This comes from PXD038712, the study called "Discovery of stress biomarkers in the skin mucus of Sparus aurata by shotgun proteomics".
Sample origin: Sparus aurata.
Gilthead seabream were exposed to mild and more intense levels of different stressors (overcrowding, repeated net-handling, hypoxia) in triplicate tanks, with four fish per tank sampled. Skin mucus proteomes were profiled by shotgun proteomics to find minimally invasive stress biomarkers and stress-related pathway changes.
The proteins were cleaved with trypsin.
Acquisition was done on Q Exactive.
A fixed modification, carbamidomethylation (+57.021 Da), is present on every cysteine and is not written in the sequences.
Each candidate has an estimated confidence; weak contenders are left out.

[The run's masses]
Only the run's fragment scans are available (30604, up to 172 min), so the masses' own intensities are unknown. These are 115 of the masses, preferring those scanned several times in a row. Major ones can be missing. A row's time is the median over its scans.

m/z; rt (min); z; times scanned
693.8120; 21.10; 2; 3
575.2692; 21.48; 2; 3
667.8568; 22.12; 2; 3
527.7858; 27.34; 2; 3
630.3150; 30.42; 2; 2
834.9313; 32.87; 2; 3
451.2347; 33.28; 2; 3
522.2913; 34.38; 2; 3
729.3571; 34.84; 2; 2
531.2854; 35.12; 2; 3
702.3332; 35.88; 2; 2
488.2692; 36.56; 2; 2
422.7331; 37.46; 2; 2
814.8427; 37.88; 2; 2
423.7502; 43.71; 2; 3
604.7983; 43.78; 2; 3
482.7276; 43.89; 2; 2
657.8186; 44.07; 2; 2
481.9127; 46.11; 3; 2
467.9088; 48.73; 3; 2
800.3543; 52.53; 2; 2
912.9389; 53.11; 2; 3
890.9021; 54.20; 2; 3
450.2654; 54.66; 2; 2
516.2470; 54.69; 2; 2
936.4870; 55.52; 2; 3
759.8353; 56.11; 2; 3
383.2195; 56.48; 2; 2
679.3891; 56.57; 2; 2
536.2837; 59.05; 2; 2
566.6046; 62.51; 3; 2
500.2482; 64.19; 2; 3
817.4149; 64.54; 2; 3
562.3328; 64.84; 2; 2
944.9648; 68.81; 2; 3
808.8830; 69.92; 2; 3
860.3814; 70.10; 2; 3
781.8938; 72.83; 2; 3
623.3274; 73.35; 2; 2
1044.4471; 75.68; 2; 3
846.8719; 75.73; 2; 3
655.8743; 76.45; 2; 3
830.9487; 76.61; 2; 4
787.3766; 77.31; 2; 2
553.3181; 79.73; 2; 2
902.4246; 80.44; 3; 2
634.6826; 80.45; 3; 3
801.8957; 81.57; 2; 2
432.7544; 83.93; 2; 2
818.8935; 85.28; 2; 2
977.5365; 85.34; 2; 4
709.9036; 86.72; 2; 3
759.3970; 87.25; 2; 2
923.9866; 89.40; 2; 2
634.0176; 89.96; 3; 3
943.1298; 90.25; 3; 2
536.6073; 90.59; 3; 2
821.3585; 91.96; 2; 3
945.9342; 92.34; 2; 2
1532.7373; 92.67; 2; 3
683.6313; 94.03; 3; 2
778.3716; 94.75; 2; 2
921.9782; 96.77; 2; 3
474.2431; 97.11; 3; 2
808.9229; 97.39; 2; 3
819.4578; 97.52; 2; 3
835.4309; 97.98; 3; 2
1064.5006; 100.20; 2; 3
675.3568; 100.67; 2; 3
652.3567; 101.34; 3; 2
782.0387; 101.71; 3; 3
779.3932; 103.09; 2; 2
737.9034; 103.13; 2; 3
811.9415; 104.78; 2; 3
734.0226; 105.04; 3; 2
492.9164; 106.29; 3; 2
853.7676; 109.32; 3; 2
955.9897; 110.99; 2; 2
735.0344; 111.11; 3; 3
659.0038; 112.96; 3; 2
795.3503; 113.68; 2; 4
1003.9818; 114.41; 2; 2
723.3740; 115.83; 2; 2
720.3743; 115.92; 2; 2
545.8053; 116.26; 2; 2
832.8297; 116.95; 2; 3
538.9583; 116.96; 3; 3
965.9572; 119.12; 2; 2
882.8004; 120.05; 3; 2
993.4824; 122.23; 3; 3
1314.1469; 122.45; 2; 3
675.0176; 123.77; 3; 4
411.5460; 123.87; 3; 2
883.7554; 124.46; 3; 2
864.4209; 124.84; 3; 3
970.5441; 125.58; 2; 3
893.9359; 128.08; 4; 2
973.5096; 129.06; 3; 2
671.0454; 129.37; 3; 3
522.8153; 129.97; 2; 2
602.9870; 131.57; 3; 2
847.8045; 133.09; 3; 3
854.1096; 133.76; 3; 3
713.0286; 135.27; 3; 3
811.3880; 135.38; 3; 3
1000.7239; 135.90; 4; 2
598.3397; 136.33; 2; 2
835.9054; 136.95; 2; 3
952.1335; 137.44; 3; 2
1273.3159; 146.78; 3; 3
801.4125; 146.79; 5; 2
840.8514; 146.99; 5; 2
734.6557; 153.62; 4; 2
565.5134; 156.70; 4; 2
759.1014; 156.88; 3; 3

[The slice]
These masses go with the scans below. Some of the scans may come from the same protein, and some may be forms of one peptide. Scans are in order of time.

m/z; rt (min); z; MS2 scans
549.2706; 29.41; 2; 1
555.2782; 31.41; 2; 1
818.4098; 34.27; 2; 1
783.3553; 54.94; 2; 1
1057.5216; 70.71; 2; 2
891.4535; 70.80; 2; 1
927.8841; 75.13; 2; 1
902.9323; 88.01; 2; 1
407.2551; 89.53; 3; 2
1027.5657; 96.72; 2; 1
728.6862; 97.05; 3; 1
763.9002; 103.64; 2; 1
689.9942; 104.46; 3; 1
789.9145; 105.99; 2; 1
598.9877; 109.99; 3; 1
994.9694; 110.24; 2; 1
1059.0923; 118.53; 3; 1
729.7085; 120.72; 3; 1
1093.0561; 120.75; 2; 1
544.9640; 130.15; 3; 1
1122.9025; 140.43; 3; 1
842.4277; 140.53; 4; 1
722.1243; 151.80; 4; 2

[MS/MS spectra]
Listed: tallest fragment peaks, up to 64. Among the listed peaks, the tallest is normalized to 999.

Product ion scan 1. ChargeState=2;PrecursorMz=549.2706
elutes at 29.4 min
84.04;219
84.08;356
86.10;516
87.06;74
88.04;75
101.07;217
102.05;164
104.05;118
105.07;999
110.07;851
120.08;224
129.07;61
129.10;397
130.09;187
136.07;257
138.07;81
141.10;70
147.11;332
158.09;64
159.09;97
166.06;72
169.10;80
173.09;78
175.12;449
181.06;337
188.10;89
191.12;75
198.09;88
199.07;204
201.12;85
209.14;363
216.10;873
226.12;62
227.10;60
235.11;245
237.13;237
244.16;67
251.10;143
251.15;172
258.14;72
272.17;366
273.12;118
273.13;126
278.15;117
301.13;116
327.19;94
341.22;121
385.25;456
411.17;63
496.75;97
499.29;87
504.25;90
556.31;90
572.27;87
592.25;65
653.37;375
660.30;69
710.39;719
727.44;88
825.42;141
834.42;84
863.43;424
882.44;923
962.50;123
Peak assignments:
| m/z | ion |
|---|---|
| 175.12 | y(1) +R |
| 385.25 | y(3) +PL |
| 499.29 | y(4) +N |
| 556.31 | y(5) +G |
| 653.37 | y(6) +P |
| 327.19 | y(6)(2+) |
| 710.39 | y(7) +G |
| 825.42 | y(8) +D |
| 882.44 | y(9) +G |
| 216.10 | b(2) +SQ |
| 273.12 | b(3) +G |
| 158.09 | y(1)-NH3 |
| 496.75 | y(10)-H2O(2+) |
| 198.09 | b(2)-H2O |
| 199.07 | b(2)-NH3 |
| 188.10 | a(2) |
| 84.04 | immonium Q-NH3 |
| 86.10 | immonium L/I |
| 87.06 | immonium N |
| 88.04 | immonium D |
| 101.07 | immonium Q |
Sequences that fit: {"SQGDGPGNPLR": "high, 99%"}

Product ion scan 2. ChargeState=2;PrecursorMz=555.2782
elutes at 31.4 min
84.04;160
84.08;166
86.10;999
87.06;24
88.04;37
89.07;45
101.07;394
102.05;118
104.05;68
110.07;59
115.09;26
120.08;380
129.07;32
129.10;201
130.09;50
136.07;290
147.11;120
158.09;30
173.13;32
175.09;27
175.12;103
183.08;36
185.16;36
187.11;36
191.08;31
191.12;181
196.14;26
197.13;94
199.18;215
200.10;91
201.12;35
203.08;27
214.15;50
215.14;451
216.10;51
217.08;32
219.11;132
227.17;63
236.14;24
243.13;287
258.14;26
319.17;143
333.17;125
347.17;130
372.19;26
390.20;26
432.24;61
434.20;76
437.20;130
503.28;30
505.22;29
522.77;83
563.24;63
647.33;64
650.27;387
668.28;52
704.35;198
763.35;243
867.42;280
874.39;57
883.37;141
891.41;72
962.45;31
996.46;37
Peak assignments:
| m/z | ion |
|---|---|
| 147.11 | y(1) +K |
| 390.20 | y(3) +NE |
| 505.22 | y(4) +D |
| 668.28 | y(5) +Y |
| 883.37 | y(7) +SQ |
| 996.46 | y(8) +L |
| 227.17 | b(2) +LL |
| 129.10 | y(1)-H2O |
| 130.09 | y(1)-NH3 |
| 258.14 | y(2)-H2O |
| 372.19 | y(3)-H2O |
| 650.27 | y(5)-H2O |
| 199.18 | a(2) |
| 84.04 | immonium E-H2O |
| 84.08 | immonium K-NH3 |
| 86.10 | immonium L/I |
| 87.06 | immonium N |
| 88.04 | immonium D |
| 101.07 | immonium Q |
| 102.05 | immonium E |
| 136.07 | immonium Y |
Sequences that fit: {"LLSQYDNEK": "fairly high, 95%"}
Probable second peptide in the scan: FAQISEDSGR [z=2] - y(1) 175.12, b(2) 219.11, y(3) 319.17, b(3) 347.17, y(4) 434.20, y(5) 563.24, y(7) 763.35, y(8) 891.41, y(9) 962.45

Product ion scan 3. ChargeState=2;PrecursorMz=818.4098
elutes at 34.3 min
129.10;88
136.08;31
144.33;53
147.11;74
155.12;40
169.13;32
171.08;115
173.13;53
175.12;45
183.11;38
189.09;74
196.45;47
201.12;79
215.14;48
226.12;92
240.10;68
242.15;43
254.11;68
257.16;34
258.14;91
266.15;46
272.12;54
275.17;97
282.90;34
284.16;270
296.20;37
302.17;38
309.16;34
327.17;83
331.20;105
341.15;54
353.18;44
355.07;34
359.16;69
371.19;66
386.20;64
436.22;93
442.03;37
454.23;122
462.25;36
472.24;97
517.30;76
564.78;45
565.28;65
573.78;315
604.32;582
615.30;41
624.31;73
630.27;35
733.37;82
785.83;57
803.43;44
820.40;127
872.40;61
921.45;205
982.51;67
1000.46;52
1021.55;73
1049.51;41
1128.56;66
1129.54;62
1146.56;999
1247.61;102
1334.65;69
Peak assignments:
| m/z | ion |
|---|---|
| 147.11 | y(1) +K |
| 275.17 | y(2) +Q |
| 517.30 | y(4) +LE |
| 733.37 | y(6) +SE |
| 820.40 | y(7) +S |
| 921.45 | y(8) +T |
| 1049.51 | y(9) +Q |
| 1146.56 | y(10) +P |
| 573.78 | y(10)(2+) |
| 1247.61 | y(11) +T |
| 624.31 | y(11)(2+) |
| 1334.65 | y(12) +S |
| 201.12 | b(2) +LS |
| 302.17 | b(3) +T |
| 129.10 | y(1)-H2O |
| 257.16 | y(2)-H2O |
| 258.14 | y(2)-NH3 |
| 386.20 | y(3)-H2O |
| 1128.56 | y(10)-H2O |
| 1129.54 | y(10)-NH3 |
| 564.78 | y(10)-H2O(2+) |
| 615.30 | y(11)-H2O(2+) |
| 183.11 | b(2)-H2O |
| 284.16 | b(3)-H2O |
| 371.19 | b(4)-H2O |
| 472.24 | b(5)-H2O |
| 173.13 | a(2) |
| 171.08 | ST-H2O internal |
| 189.09 | ST internal |
| 226.12 | PQ internal |
| 309.16 | TPQ-H2O internal |
| 327.17 | TPQ internal |
| 630.27 | PQTSSE internal |
Sequences that fit: {"LSTSTPQTSSELEQK": "high, 99%"}

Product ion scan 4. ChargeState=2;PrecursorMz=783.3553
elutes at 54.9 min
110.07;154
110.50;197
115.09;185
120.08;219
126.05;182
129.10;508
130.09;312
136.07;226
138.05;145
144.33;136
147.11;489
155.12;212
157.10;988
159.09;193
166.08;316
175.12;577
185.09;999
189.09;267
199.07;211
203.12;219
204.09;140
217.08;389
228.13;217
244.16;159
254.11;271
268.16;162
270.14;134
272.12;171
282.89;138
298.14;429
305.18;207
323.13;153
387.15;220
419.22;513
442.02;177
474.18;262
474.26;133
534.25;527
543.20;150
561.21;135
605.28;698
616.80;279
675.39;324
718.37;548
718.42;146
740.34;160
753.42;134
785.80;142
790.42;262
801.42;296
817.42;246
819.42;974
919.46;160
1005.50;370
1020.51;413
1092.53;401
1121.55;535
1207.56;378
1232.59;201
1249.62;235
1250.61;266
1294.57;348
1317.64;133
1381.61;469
Peak assignments:
| m/z | ion |
|---|---|
| 147.11 | y(1) +K |
| 305.18 | y(3) +SA |
| 419.22 | y(4) +N |
| 534.25 | y(5) +D |
| 605.28 | y(6) +A |
| 718.37 | y(7) +I |
| 819.42 | y(8) +T |
| 1005.50 | y(9) +W |
| 1092.53 | y(10) +S |
| 1207.56 | y(11) +D |
| 1294.57 | y(12) +S |
| 1381.61 | y(13) +S |
| 185.09 | b(2) +SP |
| 272.12 | b(3) +S |
| 474.18 | b(5) +SD |
| 561.21 | b(6) +S |
| 129.10 | y(1)-H2O |
| 130.09 | y(1)-NH3 |
| 254.11 | b(3)-H2O |
| 543.20 | b(6)-H2O |
| 157.10 | a(2) |
| 387.15 | PSSD internal |
| 159.09 | immonium W |
Sequences that fit: {"SPSSDSWTIADNSAK": "high, 99%"}
Probable second peptide in the scan: DTVQTTEDQIMKR [z=2] - y(1) 175.12, b(2) 217.08, y(5) 675.39, y(6) 790.42, y(7) 919.46, y(8) 1020.51, y(9) 1121.55, y(10) 1249.62

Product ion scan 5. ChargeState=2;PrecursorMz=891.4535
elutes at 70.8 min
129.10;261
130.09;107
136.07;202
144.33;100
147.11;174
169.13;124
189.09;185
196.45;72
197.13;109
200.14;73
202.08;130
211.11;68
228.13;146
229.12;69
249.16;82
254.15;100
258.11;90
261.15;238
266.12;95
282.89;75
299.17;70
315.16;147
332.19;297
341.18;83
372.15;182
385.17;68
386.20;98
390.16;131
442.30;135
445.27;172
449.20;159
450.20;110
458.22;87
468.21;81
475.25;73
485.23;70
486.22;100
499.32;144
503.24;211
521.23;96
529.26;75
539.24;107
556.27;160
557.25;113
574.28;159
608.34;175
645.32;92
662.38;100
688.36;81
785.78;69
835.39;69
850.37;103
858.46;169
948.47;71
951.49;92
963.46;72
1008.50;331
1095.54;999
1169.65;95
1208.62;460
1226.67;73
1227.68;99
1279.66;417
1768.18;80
Peak assignments:
| m/z | ion |
|---|---|
| 147.11 | y(1) +K |
| 261.15 | y(3) +GG |
| 332.19 | y(4) +A |
| 445.27 | y(5) +L |
| 608.34 | y(6) +Y |
| 951.49 | y(9) +SQQ |
| 1008.50 | y(10) +G |
| 1095.54 | y(11) +S |
| 1208.62 | y(12) +I |
| 1279.66 | y(13) +A |
| 189.09 | b(2) +ST |
| 390.16 | b(4) +SN |
| 503.24 | b(5) +L |
| 574.28 | b(6) +A |
| 129.10 | y(1)-H2O |
| 130.09 | y(1)-NH3 |
| 315.16 | y(4)-NH3 |
| 688.36 | y(14)-NH3(2+) |
| 258.11 | b(3)-H2O |
| 372.15 | b(4)-H2O |
| 485.23 | b(5)-H2O |
| 486.22 | b(5)-NH3 |
| 556.27 | b(6)-H2O |
| 557.25 | b(6)-NH3 |
| 475.25 | a(5) |
| 200.14 | NL-CO internal |
| 202.08 | SN internal |
| 228.13 | NL internal |
| 299.17 | NLA internal |
| 386.20 | SNLA internal |
| 136.07 | immonium Y |
Sequences that fit: {"STSNLAISGSQQYLAGGK": "high, 99%"}

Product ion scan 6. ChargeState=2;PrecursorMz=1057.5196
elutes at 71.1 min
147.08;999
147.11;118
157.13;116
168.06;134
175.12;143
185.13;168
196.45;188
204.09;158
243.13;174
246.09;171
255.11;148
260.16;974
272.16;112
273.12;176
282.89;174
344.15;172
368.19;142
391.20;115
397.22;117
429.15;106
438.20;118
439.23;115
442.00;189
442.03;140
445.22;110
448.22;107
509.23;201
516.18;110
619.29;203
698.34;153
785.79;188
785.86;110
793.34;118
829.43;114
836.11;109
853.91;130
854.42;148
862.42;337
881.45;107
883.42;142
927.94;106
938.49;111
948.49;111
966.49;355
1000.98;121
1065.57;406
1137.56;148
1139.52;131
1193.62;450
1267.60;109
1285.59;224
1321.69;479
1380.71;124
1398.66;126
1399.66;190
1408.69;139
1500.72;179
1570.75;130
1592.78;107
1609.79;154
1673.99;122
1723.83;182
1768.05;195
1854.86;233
Peak assignments: none
Sequences that fit: unassigned

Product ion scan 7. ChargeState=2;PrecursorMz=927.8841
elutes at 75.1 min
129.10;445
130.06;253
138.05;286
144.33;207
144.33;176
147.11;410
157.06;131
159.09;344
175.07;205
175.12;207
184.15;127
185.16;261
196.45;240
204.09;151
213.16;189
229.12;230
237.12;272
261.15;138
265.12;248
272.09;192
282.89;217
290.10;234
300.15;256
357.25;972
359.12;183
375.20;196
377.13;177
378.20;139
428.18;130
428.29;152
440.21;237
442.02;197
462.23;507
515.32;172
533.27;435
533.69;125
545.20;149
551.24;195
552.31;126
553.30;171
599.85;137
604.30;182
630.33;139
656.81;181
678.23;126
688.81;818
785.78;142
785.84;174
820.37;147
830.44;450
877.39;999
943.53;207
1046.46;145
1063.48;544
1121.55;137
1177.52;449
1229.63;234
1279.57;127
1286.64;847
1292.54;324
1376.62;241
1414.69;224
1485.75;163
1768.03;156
Peak assignments:
| m/z | ion |
|---|---|
| 147.11 | y(1) +K |
| 261.15 | y(2) +N |
| 375.20 | y(3) +N |
| 462.23 | y(4) +S |
| 533.27 | y(5) +A |
| 604.30 | y(6) +A |
| 820.37 | y(8) +SE |
| 877.39 | y(9) +G |
| 1063.48 | y(10) +W |
| 1177.52 | y(11) +N |
| 1292.54 | y(12) +D |
| 175.07 | b(2) +SS |
| 290.10 | b(3) +D |
| 377.13 | b(4) +S |
| 678.23 | b(6) +WD |
| 129.10 | y(1)-H2O |
| 157.06 | b(2)-H2O |
| 272.09 | b(3)-H2O |
| 359.12 | b(4)-H2O |
| 545.20 | b(5)-H2O |
| 159.09 | immonium W |
Sequences that fit: {"SSDSWDNWGSEAASNNK": "high, 99%"}
Probable second peptide in the scan: LVASAQGGNDISLNNLNR [z=2] - y(1) 175.12, b(2) 213.16, y(5) 630.33, y(7) 830.44, y(8) 943.53, y(12) 1286.64, y(13) 1414.69

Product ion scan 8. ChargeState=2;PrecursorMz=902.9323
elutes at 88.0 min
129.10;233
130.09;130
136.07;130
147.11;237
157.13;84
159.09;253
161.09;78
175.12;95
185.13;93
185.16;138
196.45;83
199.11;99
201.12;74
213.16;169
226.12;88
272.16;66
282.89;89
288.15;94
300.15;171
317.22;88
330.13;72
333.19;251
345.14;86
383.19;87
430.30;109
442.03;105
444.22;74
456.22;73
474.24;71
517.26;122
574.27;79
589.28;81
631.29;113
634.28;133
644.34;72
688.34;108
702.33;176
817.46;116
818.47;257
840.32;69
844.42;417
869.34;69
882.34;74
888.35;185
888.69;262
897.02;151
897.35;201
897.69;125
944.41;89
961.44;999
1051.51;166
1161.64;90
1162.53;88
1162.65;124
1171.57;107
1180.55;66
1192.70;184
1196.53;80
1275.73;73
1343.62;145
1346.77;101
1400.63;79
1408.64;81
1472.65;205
Peak assignments:
| m/z | ion |
|---|---|
| 147.11 | y(1) +K |
| 333.19 | y(2) +W |
| 634.28 | y(5) +GDE |
| 844.42 | y(7) +PL |
| 589.28 | b(5) |
| 688.34 | b(6) +V |
| 961.44 | b(9) +SAD |
| 1171.57 | b(11) +PL |
| 1343.62 | b(13) +GD |
| 1472.65 | b(14) +E |
| 129.10 | y(1)-H2O |
| 130.09 | y(1)-NH3 |
| 444.22 | y(3)-H2O |
| 944.41 | b(9)-NH3 |
| 383.19 | DPLG internal |
| 159.09 | immonium W |
Sequences that fit: {"RMATEVSADPLGDEWK": "high, 99%"}

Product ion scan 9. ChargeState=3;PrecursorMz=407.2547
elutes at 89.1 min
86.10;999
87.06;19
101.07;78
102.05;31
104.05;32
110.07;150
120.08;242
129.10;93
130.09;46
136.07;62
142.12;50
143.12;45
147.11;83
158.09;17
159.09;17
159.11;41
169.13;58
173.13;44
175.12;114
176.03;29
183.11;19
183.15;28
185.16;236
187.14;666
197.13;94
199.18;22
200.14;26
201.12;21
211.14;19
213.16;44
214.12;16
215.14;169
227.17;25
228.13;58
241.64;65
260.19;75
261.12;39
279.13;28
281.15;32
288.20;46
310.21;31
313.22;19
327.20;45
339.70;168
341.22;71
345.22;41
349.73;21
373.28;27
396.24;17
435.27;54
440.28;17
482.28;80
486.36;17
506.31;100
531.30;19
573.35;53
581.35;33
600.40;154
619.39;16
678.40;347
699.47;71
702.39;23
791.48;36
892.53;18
Peak assignments:
| m/z | ion |
|---|---|
| 175.12 | y(1) +R |
| 288.20 | y(2) +I |
| 345.22 | y(3) +G |
| 482.28 | y(4) +H |
| 241.64 | y(4)(2+) |
| 581.35 | y(5) +V |
| 678.40 | y(6) +P |
| 339.70 | y(6)(2+) |
| 791.48 | y(7) +I |
| 396.24 | y(7)(2+) |
| 892.53 | y(8) +T |
| 215.14 | b(2) +TI |
| 158.09 | y(1)-NH3 |
| 197.13 | b(2)-H2O |
| 310.21 | b(3)-H2O |
| 187.14 | a(2) |
| 183.15 | IP-CO internal |
| 199.18 | IL-CO internal |
| 211.14 | IP internal |
| 227.17 | IL internal |
| 86.10 | immonium L/I |
| 110.07 | immonium H |
Sequences that fit: {"TILTIPVHGIR": "high, 99%"}
Probable second peptide in the scan: LVNLLLK [z=2] - y(1) 147.11, b(2) 213.16, y(2) 260.19, b(3) 327.20, y(3) 373.28, b(4) 440.28, y(4) 486.36, y(5) 600.40, y(6) 699.47

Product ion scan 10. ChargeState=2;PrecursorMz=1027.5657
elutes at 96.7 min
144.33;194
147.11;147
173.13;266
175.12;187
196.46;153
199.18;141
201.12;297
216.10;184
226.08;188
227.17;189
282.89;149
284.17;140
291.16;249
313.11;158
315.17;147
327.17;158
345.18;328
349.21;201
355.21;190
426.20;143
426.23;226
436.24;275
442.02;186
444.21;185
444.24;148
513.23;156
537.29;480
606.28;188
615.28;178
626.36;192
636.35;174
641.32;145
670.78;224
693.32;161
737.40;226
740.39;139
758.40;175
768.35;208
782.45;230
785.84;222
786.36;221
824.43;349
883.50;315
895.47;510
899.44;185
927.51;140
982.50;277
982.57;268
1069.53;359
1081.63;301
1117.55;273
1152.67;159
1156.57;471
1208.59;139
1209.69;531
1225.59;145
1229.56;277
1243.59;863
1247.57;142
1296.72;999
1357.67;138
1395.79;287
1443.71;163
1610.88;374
Peak assignments:
| m/z | ion |
|---|---|
| 147.11 | y(1) +K |
| 284.17 | y(2) +H |
| 355.21 | y(3) +A |
| 626.36 | y(6) +TAV |
| 782.45 | y(8) +GV |
| 883.50 | y(9) +T |
| 982.57 | y(10) +V |
| 1081.63 | y(11) +V |
| 1152.67 | y(12) +A |
| 1209.69 | y(13) +G |
| 1296.72 | y(14) +S |
| 1395.79 | y(15) +V |
| 1610.88 | y(17) +SQ |
| 927.51 | y(20)(2+) +SGV |
| 201.12 | b(2) +TV |
| 345.18 | b(4) +SG |
| 444.24 | b(5) +V |
| 758.40 | b(8) +SQV |
| 327.17 | b(4)-H2O |
| 426.23 | b(5)-H2O |
| 641.32 | b(7)-H2O |
| 740.39 | b(8)-H2O |
| 173.13 | a(2) |
| 216.10 | SGA internal |
| 315.17 | VSQ internal |
Sequences that fit: {"TVSGVSQVSGAVVTGVTAVAHK": "high, 99%"}

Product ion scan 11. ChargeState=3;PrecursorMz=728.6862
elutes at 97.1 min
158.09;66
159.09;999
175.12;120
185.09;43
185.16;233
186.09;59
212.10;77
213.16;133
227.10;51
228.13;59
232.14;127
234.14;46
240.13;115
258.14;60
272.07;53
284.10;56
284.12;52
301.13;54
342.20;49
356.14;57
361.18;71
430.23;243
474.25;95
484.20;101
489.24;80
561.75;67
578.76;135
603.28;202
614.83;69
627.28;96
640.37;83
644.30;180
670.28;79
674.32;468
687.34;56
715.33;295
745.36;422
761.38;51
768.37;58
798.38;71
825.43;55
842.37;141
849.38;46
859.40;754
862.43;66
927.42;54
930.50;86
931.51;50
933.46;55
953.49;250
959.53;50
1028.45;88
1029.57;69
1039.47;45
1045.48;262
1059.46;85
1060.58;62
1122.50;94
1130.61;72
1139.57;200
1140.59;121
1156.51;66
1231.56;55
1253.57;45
Peak assignments:
| m/z | ion |
|---|---|
| 175.12 | y(1) +R |
| 232.14 | y(2) +G |
| 361.18 | y(3) +E |
| 489.24 | y(4) +Q |
| 603.28 | y(5) +N |
| 674.32 | y(6) +A |
| 745.36 | y(7) +A |
| 859.40 | y(8) +N |
| 1045.48 | y(9) +W |
| 1231.56 | y(10) +W |
| 213.16 | b(2) +VL |
| 342.20 | b(3) +E |
| 825.43 | b(7) |
| 953.49 | b(8) +Q |
| 1139.57 | b(9) +W |
| 158.09 | y(1)-NH3 |
| 842.37 | y(8)-NH3 |
| 1028.45 | y(9)-NH3 |
| 185.16 | a(2) |
| 186.09 | NA internal |
| 227.10 | PE internal |
| 240.13 | EK-H2O internal |
| 258.14 | EK internal |
| 301.13 | WN internal |
| 356.14 | PEE internal |
| 484.20 | PEEQ internal |
| 670.28 | PEEQW internal |
| 159.09 | immonium W |
Sequences that fit: {"VLEKPEEQWWNAANQEGR": "high, 99%"}
Probable second peptide in the scan: GGPLTVTDANLALGR [z=2] - b(3) 212.10, y(9) 930.50, y(10) 1029.57, y(11) 1130.61

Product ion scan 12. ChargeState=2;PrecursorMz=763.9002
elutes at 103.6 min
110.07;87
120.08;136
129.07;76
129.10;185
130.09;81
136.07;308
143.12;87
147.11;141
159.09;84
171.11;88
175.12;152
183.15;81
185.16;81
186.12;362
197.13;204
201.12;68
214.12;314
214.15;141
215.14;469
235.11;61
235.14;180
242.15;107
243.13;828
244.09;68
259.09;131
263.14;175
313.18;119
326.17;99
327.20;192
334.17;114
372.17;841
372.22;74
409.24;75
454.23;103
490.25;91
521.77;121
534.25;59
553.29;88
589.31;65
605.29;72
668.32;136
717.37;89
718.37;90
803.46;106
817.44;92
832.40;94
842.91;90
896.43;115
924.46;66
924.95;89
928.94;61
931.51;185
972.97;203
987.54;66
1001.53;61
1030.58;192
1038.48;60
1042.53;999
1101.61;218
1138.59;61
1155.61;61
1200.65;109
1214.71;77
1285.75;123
Peak assignments:
| m/z | ion |
|---|---|
| 147.11 | y(1) +K |
| 490.25 | y(4) +DLD |
| 589.31 | y(5) +V |
| 717.37 | y(6) +Q |
| 832.40 | y(7) +D |
| 1042.53 | y(9) +PL |
| 521.77 | y(9)(2+) |
| 1155.61 | y(10) +I |
| 243.13 | b(2) +IE |
| 372.17 | b(3) +E |
| 129.10 | y(1)-H2O |
| 130.09 | y(1)-NH3 |
| 1138.59 | y(10)-NH3 |
| 215.14 | a(2) |
| 326.17 | PLD internal |
| 454.23 | PLDQ internal |
| 553.29 | PLDQV internal |
| 668.32 | PLDQVD internal |
Sequences that fit: {"IEEIPLDQVDLDK": "high, 99%"}

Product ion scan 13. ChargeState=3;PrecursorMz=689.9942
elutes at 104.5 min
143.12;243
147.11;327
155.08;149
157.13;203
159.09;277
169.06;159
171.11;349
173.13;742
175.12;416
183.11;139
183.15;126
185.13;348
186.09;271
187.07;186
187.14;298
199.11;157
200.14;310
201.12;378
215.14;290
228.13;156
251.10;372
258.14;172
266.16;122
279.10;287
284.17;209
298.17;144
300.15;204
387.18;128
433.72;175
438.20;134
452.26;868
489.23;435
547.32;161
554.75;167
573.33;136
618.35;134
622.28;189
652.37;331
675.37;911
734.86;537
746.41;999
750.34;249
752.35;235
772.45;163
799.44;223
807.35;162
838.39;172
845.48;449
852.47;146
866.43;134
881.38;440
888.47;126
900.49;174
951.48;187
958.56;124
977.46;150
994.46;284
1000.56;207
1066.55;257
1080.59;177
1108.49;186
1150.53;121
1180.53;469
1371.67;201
Peak assignments:
| m/z | ion |
|---|---|
| 147.11 | y(1) +K |
| 284.17 | y(2) +H |
| 452.26 | y(4) +PA |
| 652.37 | y(6) +SI |
| 799.44 | y(7) +F |
| 900.49 | y(8) +T |
| 1371.67 | y(13) |
| 734.86 | y(14)(2+) +P |
| 186.09 | b(2) +GQ |
| 266.16 | y(2)-H2O |
| 169.06 | b(2)-NH3 |
| 298.17 | SIP internal |
| 438.20 | PPGGE internal |
| 159.09 | immonium W |
Sequences that fit: {"GQGNWGPPGGEMTFSIPAHK": "fairly high, 90%"}
Probable second peptide in the scan: VAMANHQPQMLVAGATSIAR [z=3] - b(2) 171.11, y(1) 175.12, y(5) 547.32, y(6) 618.35, y(7) 675.37, y(8) 746.41, b(7) 752.35, y(9) 845.48, y(10) 958.56, b(9) 977.46, b(10) 1108.49

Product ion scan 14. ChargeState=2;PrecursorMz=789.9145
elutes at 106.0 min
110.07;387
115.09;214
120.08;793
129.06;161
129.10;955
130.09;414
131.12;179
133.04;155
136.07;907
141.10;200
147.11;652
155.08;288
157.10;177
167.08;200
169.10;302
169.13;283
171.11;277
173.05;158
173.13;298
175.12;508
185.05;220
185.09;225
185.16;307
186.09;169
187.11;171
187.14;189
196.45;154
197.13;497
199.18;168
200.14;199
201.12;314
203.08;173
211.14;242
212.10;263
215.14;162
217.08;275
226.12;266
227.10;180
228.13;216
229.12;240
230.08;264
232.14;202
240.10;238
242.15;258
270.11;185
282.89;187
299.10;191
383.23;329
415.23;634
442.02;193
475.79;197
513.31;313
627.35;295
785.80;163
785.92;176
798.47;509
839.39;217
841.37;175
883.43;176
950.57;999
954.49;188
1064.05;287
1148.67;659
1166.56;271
Peak assignments:
| m/z | ion |
|---|---|
| 175.12 | y(1) +R |
| 232.14 | y(2) +G |
| 513.31 | y(5) +PLA |
| 627.35 | y(6) +N |
| 950.57 | y(9) +PLL |
| 475.79 | y(9)(2+) |
| 1148.67 | y(11) +PT |
| 173.05 | b(2) +DG |
| 230.08 | b(3) +G |
| 839.39 | b(9) |
| 299.10 | b(4)-H2O |
| 242.15 | LAG internal |
Sequences that fit: {"DGGSNPTPLLNPLAGR": "high, 99%"}

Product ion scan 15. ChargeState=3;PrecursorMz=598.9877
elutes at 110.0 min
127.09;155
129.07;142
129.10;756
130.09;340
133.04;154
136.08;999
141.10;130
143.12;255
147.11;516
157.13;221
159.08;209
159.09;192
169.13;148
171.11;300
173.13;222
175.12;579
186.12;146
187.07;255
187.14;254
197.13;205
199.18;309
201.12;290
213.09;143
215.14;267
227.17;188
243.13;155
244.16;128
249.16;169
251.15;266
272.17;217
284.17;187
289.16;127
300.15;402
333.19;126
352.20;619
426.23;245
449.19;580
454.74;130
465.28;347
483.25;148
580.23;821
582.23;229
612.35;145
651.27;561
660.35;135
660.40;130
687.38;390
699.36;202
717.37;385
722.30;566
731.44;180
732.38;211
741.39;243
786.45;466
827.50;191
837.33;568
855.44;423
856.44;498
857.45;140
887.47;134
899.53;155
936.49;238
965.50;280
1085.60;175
Peak assignments:
| m/z | ion |
|---|---|
| 147.11 | y(1) +K |
| 284.17 | y(2) +H |
| 426.23 | y(7)(2+) |
| 454.74 | y(8)(2+) +G |
| 965.50 | y(9) +G |
| 483.25 | y(9)(2+) |
| 717.37 | b(6) |
| 887.47 | b(8) +LG |
| 129.10 | y(1)-H2O |
| 130.09 | y(1)-NH3 |
| 127.09 | b(2)-NH3(2+) |
| 699.36 | b(6)-H2O |
| 133.04 | immonium C(cam) |
Sequences that fit: {"RLCLSSLGGPDELLHK": "fairly high, 90%"}
Probable second peptide in the scan: LGEIVSPGLWK [z=2] - b(2) 171.11, b(3) 300.15, y(2) 333.19, y(6) 687.38, y(7) 786.45, y(8) 899.53, y(10) 1085.60

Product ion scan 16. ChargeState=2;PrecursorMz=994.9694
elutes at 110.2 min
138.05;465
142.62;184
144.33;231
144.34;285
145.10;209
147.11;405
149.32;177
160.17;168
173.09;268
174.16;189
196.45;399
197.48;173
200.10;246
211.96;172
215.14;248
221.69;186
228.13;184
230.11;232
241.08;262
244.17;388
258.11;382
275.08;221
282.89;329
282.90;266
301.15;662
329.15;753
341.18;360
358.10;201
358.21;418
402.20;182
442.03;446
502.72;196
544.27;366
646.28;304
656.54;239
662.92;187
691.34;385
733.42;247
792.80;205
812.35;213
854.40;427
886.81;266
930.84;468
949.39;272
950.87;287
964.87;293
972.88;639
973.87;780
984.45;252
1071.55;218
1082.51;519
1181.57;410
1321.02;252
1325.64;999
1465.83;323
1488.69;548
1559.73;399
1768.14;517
Peak assignments:
| m/z | ion |
|---|---|
| 147.11 | y(1) +K |
| 244.17 | y(2) +P |
| 358.21 | y(3) +N |
| 544.27 | y(5) +GE |
| 691.34 | y(6) +F |
| 854.40 | y(7) +Y |
| 1082.51 | y(9) +VE |
| 1181.57 | y(10) +V |
| 1325.64 | y(12) +GS |
| 1488.69 | y(13) +Y |
| 1559.73 | y(14) +A |
| 173.09 | b(2) +TA |
| 301.15 | b(3) +Q |
| 341.18 | y(3)-NH3 |
| 646.28 | b(6)-H2O |
| 145.10 | a(2) |
| 329.15 | AQE internal |
Sequences that fit: {"TAQEAYGSVVEYFGENPK": "high, 99%"}

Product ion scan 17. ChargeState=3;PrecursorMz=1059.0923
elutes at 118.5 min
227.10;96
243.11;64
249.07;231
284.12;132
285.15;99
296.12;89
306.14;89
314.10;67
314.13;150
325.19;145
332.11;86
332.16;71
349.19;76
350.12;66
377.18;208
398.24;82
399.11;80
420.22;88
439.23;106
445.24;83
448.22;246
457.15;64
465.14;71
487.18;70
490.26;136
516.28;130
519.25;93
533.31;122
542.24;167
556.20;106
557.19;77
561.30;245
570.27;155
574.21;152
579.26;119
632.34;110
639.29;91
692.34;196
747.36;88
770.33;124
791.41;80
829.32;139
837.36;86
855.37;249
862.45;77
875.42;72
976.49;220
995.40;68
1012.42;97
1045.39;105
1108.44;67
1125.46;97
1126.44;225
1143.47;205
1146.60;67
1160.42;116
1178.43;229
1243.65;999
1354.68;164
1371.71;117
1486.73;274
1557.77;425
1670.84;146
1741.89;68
Peak assignments:
| m/z | ion |
|---|---|
| 249.07 | y(2) +DD |
| 350.12 | y(3) +T |
| 465.14 | y(4) +D |
| 1178.43 | y(11) |
| 487.18 | b(5) |
| 574.21 | b(6) +S |
| 770.33 | b(8) +PV |
| 1012.42 | b(10) +QN |
| 1143.47 | b(11) +M |
| 332.11 | y(3)-H2O |
| 1160.42 | y(11)-H2O |
| 399.11 | b(4)-NH3 |
| 556.20 | b(6)-H2O |
| 557.19 | b(6)-NH3 |
| 995.40 | b(10)-NH3 |
| 1125.46 | b(11)-H2O |
| 1126.44 | b(11)-NH3 |
| 284.12 | DPA internal |
| 296.12 | PES-H2O internal |
| 314.13 | PES internal |
| 325.19 | PVQ internal |
| 439.23 | PVQN internal |
| 542.24 | PIDTD internal |
| 570.27 | PVQNM internal |
| 639.29 | PESPID internal |
Sequences that fit: {"QGDDASPVQNMPESPIDTDPADATEEDTDD": "fairly high, 90%"}
Probable second peptide in the scan: AAAYALADQPAVNAVIDDTTK [z=2] - b(4) 377.18, b(5) 448.22, b(6) 561.30, y(5) 579.26, b(7) 632.34, y(6) 692.34, b(8) 747.36, y(7) 791.41, y(8) 862.45, b(9) 875.42, y(9) 976.49, y(11) 1146.60, y(12) 1243.65, y(13) 1371.71, y(14) 1486.73, y(15) 1557.77, y(16) 1670.84, y(17) 1741.89

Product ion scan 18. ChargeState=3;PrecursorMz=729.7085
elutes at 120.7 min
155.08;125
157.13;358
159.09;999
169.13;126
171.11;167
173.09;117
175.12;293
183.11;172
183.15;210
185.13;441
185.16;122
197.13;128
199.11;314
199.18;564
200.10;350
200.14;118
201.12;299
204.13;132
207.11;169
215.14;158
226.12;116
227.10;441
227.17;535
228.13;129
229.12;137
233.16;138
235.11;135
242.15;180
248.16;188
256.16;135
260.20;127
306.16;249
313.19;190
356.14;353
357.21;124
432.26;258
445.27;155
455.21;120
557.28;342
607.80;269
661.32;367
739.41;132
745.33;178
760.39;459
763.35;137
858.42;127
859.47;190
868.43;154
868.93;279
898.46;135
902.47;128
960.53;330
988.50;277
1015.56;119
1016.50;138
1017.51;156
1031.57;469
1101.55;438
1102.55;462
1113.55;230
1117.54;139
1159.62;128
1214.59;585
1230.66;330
Peak assignments:
| m/z | ion |
|---|---|
| 175.12 | y(1) +R |
| 432.26 | y(4) +SGL |
| 661.32 | y(6) +ND |
| 760.39 | y(7) +V |
| 988.50 | y(9) +EV |
| 1117.54 | y(10) +E |
| 1214.59 | y(11) +P |
| 607.80 | y(11)(2+) |
| 185.13 | b(2) +IA |
| 313.19 | b(3) +Q |
| 745.33 | b(7) |
| 858.42 | b(8) +L |
| 157.13 | a(2) |
| 356.14 | PEE internal |
| 455.21 | PEEV internal |
Sequences that fit: {"IAQSESELIPEEVVNDSGLR via the M+2 peak": "high, 99%"}

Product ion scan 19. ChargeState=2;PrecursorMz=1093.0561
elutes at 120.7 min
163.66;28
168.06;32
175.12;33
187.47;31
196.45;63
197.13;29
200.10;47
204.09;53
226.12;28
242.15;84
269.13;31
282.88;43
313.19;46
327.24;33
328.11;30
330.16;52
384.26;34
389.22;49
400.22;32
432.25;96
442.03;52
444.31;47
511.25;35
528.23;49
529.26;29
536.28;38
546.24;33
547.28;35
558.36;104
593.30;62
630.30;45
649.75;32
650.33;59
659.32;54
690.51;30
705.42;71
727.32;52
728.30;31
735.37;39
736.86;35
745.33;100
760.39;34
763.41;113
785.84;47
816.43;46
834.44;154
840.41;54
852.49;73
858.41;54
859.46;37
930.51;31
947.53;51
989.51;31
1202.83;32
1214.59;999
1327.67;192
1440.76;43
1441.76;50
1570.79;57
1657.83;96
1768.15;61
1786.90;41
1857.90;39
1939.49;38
Peak assignments:
| m/z | ion |
|---|---|
| 175.12 | y(1) +R |
| 432.25 | y(4) +SGL |
| 547.28 | y(5) +D |
| 760.39 | y(7) +VN |
| 859.46 | y(8) +V |
| 1214.59 | y(11) +PEE |
| 1327.67 | y(12) +I |
| 1440.76 | y(13) +L |
| 313.19 | b(3) +IAQ |
| 400.22 | b(4) +S |
| 529.26 | b(5) +E |
| 745.33 | b(7) +SE |
| 858.41 | b(8) +L |
| 511.25 | b(5)-H2O |
| 727.32 | b(7)-H2O |
| 728.30 | b(7)-NH3 |
| 840.41 | b(8)-H2O |
| 200.10 | AQ internal |
| 330.16 | SEL internal |
| 1441.76 | y(13)+i |
Sequences that fit: {"IAQSESELIPEEVVNDSGLR": "high, 99%"}

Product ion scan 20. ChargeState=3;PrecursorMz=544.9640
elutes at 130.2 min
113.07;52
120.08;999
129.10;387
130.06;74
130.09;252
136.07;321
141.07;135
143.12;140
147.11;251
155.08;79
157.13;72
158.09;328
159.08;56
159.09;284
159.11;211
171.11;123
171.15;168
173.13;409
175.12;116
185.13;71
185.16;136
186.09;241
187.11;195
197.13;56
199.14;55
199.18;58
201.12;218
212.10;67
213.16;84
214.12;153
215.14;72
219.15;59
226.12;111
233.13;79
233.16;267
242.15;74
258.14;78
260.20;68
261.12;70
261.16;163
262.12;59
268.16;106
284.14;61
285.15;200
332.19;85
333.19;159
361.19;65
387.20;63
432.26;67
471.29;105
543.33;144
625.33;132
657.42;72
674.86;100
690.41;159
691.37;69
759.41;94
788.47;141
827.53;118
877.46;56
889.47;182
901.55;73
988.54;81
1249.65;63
Peak assignments:
| m/z | ion |
|---|---|
| 147.11 | y(1) +K |
| 889.47 | y(7) |
| 988.54 | y(8) +V |
| 1249.65 | y(11) +GGF |
| 625.33 | y(11)(2+) |
| 674.86 | y(12)(2+) +V |
| 186.09 | b(2) +NA |
| 285.15 | b(3) +V |
| 129.10 | y(1)-H2O |
| 130.09 | y(1)-NH3 |
| 258.14 | y(2)-H2O |
| 158.09 | a(2) |
| 214.12 | VGG internal |
| 262.12 | GGF internal |
| 361.19 | VGGF internal |
| 120.08 | immonium F |
| 136.07 | immonium Y |
Sequences that fit: {"NAVVGGFVSHYLLEK": "fairly high, 90%"}

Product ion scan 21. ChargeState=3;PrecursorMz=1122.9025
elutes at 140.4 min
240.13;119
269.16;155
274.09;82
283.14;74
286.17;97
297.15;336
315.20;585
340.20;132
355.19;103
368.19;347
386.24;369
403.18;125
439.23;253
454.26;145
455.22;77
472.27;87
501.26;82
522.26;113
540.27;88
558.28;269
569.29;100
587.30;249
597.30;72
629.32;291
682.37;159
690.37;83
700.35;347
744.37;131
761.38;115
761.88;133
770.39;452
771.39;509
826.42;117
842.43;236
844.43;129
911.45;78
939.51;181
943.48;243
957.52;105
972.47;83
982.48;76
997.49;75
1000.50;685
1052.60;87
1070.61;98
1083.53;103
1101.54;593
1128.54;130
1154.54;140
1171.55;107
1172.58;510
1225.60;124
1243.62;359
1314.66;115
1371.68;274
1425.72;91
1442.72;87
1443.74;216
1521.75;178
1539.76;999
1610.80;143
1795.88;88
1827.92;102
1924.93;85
Peak assignments:
| m/z | ion |
|---|---|
| 315.20 | y(3) +PAK |
| 386.24 | y(4) +A |
| 501.26 | y(5) +D |
| 558.28 | y(6) +G |
| 629.32 | y(7) +A |
| 700.35 | y(8) +A |
| 771.39 | y(9) +A |
| 842.43 | y(10) +A |
| 943.48 | y(11) +T |
| 1000.50 | y(12) +G |
| 1101.54 | y(13) +T |
| 1172.58 | y(14) +A |
| 1243.62 | y(15) +A |
| 1314.66 | y(16) +A |
| 1371.68 | y(17) +G |
| 1442.72 | y(18) +A |
| 1539.76 | y(19) +P |
| 770.39 | y(19)(2+) |
| 1610.80 | y(20) +A |
| 1795.88 | y(23) +GGA |
| 286.17 | b(3) +ALT |
| 472.27 | b(5) +SV |
| 587.30 | b(6) +D |
| 844.43 | b(9) +IGS |
| 957.52 | b(10) +L |
| 1070.61 | b(11) +I |
| 1443.74 | b(14) +CNV |
| 1827.92 | b(20) |
| 540.27 | y(6)-H2O |
| 982.48 | y(12)-H2O |
| 1083.53 | y(13)-H2O |
| 1521.75 | y(19)-H2O |
| 761.38 | y(19)-H2O(2+) |
| 355.19 | b(4)-H2O |
| 454.26 | b(5)-H2O |
| 569.29 | b(6)-H2O |
| 682.37 | b(7)-H2O |
| 826.42 | b(9)-H2O |
| 939.51 | b(10)-H2O |
| 1052.60 | b(11)-H2O |
| 1425.72 | b(14)-H2O |
| 240.13 | AAP internal |
| 297.15 | GAAP internal |
| 368.19 | PAGAA internal |
| 403.18 | TSVD internal |
| 439.23 | PAGAAA internal |
| 761.88 | y(19)-H2O(2+)+i |
Sequences that fit: {"ALTSVDIGSLICNVGAGGAAPAGAAATGTAAAAGDAPAK": "high, 99%"}

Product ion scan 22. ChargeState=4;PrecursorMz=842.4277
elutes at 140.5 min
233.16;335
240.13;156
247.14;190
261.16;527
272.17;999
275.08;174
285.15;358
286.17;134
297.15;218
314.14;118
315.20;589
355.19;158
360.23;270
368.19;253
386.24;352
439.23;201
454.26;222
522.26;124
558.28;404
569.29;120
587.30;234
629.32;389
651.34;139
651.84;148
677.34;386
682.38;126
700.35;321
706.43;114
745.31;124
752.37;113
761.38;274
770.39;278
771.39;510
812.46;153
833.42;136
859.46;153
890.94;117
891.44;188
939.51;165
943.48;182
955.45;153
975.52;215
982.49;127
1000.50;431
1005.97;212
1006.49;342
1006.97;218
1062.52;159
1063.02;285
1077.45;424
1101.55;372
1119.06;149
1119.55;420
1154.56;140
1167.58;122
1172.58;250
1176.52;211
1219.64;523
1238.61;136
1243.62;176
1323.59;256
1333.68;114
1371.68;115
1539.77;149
The same neutral mass as scan 21, in a different charge state and at about the same time. Recurring here: scan 21's y(11), y(12), y(13), y(14), y(15), y(17), y(19) and y(19)(2+).
Peak assignments:
| m/z | ion |
|---|---|
| 315.20 | y(3) +PAK |
| 386.24 | y(4) +A |
| 558.28 | y(6) +GD |
| 629.32 | y(7) +A |
| 700.35 | y(8) +A |
| 771.39 | y(9) +A |
| 943.48 | y(11) +TA |
| 1000.50 | y(12) +G |
| 1101.55 | y(13) +T |
| 1172.58 | y(14) +A |
| 1243.62 | y(15) +A |
| 1371.68 | y(17) +GA |
| 1539.77 | y(19) +PA |
| 770.39 | y(19)(2+) |
| 286.17 | b(3) +ALT |
| 587.30 | b(6) +SVD |
| 982.49 | y(12)-H2O |
| 677.34 | y(17)-H2O(2+) |
| 761.38 | y(19)-H2O(2+) |
| 355.19 | b(4)-H2O |
| 454.26 | b(5)-H2O |
| 569.29 | b(6)-H2O |
| 939.51 | b(10)-H2O |
| 240.13 | AAP internal |
| 275.08 | CN internal |
| 285.15 | VGAG internal |
| 297.15 | GAAP internal |
| 368.19 | PAGAA internal |
| 439.23 | PAGAAA internal |
Sequences that fit: {"ALTSVDIGSLICNVGAGGAAPAGAAATGTAAAAGDAPAK": "fairly high, 90%"}

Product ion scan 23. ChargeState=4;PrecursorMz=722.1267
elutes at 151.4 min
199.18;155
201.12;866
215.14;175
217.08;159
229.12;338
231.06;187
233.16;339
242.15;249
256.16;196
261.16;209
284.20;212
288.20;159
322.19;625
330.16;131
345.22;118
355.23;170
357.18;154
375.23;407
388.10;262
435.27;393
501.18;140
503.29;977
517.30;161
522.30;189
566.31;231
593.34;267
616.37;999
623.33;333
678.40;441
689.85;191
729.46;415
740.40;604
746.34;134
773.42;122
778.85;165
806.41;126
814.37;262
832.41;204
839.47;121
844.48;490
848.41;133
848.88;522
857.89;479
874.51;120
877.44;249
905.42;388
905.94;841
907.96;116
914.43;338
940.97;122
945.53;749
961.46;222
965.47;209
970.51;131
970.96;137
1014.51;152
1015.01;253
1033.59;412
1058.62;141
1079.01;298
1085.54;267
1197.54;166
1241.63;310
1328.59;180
Peak assignments:
| m/z | ion |
|---|---|
| 288.20 | y(2) +IR |
| 375.23 | y(3) +S |
| 503.29 | y(4) +Q |
| 616.37 | y(5) +L |
| 729.46 | y(6) +L |
| 844.48 | y(7) +D |
| 945.53 | y(8) +T |
| 1058.62 | y(9) +I |
| 322.19 | b(3) +IAH |
| 435.27 | b(4) +I |
| 566.31 | b(5) +M |
| 623.33 | b(6) +G |
| 778.85 | b(14)(2+) |
| 814.37 | b(15)(2+) +A |
| 857.89 | b(16)(2+) +S |
| 914.43 | b(17)(2+) +I |
| 970.96 | b(18)(2+) +I |
| 1079.01 | b(20)(2+) +TD |
| 848.88 | b(16)-H2O(2+) |
| 905.42 | b(17)-H2O(2+) |
| 201.12 | SI internal |
| 215.14 | IT internal |
| 217.08 | TD internal |
| 229.12 | DL internal |
| 242.15 | LQ internal |
| 330.16 | ITD internal |
| 355.23 | LLQ internal |
Sequences that fit: {"IAHIMGPPDQCQHAASIITDLLQSIR": "high, 99%"}

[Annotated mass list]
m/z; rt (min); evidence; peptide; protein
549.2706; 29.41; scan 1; SQGDGPGNPLR; USP7
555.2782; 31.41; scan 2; LLSQYDNEK; FMNL1
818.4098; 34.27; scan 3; LSTSTPQTSSELEQK; FMNL1
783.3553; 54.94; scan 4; SPSSDSWTIADNSAK; ARFGAP1
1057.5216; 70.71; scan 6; no label; -
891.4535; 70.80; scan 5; STSNLAISGSQQYLAGGK; ESYT2
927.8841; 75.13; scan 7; SSDSWDNWGSEAASNNK; ARFGAP1
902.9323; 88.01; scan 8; RMATEVSADPLGDEWK; RPS6
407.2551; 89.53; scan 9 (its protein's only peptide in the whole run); TILTIPVHGIR; IMPA1 (rests on one peptide)
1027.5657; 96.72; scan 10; TVSGVSQVSGAVVTGVTAVAHK; Alpha-synuclein-like (A0A671VE22)
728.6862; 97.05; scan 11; VLEKPEEQWWNAANQEGR; CRK
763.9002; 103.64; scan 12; IEEIPLDQVDLDK; USP7
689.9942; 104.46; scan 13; GQGNWGPPGGEMTFSIPAHK; KHSRP
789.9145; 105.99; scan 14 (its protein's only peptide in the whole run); DGGSNPTPLLNPLAGR; CNOT2 (rests on one peptide)
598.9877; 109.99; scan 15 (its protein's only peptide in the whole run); RLCLSSLGGPDELLHK; ZC3HC1 (rests on one peptide)
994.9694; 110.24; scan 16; TAQEAYGSVVEYFGENPK; FMNL1
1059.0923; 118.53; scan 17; QGDDASPVQNMPESPIDTDPADATEEDTDD; Alpha-synuclein-like (A0A671VE22)
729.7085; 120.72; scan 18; IAQSESELIPEEVVNDSGLR via the M+2 peak; MYO6
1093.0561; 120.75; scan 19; IAQSESELIPEEVVNDSGLR; MYO6
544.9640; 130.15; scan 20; NAVVGGFVSHYLLEK; MYO6
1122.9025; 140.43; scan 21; ALTSVDIGSLICNVGAGGAAPAGAAATGTAAAAGDAPAK; RPLP1
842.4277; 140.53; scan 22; ALTSVDIGSLICNVGAGGAAPAGAAATGTAAAAGDAPAK; RPLP1
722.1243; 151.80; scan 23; IAHIMGPPDQCQHAASIITDLLQSIR; KHSRP

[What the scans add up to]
- Scans 1 and 12: 2 peptides of Ubiquitin carboxyl-terminal hydrolase 7 (USP7, A0A671XKD7). These scans cover residues 837-847 and 965-977 of its 1095 residues.
- Scans 2, 3 and 16: 3 peptides of Formin like 1 (FMNL1, A0A671Y8J1). These scans cover residues 53-61, 419-433 and 911-928 of its 1028 residues.
- Scans 4 and 7: 2 peptides of ADP-ribosylation factor GTPase-activating protein 1 (ARFGAP1, A0A671U454). These scans cover residues 355-369 and 371-387 of its 425 residues.
- Scans 10 and 17: 2 peptides of Alpha-synuclein-like (LOC115593266, A0A671VE22). These scans cover residues 55-76 and 98-127 of its 127 residues.
- Scans 13 and 23: 2 peptides of KH-type splicing regulatory protein (KHSRP, A0A671TKQ4). These scans cover residues 314-339 and 364-383 of its 534 residues.
- Scans 18, 19 and 20: 2 peptides of Unconventional myosin-VI (MYO6, A0A671USU8). These scans cover residues 218-232 and 1015-1034 of its 1268 residues.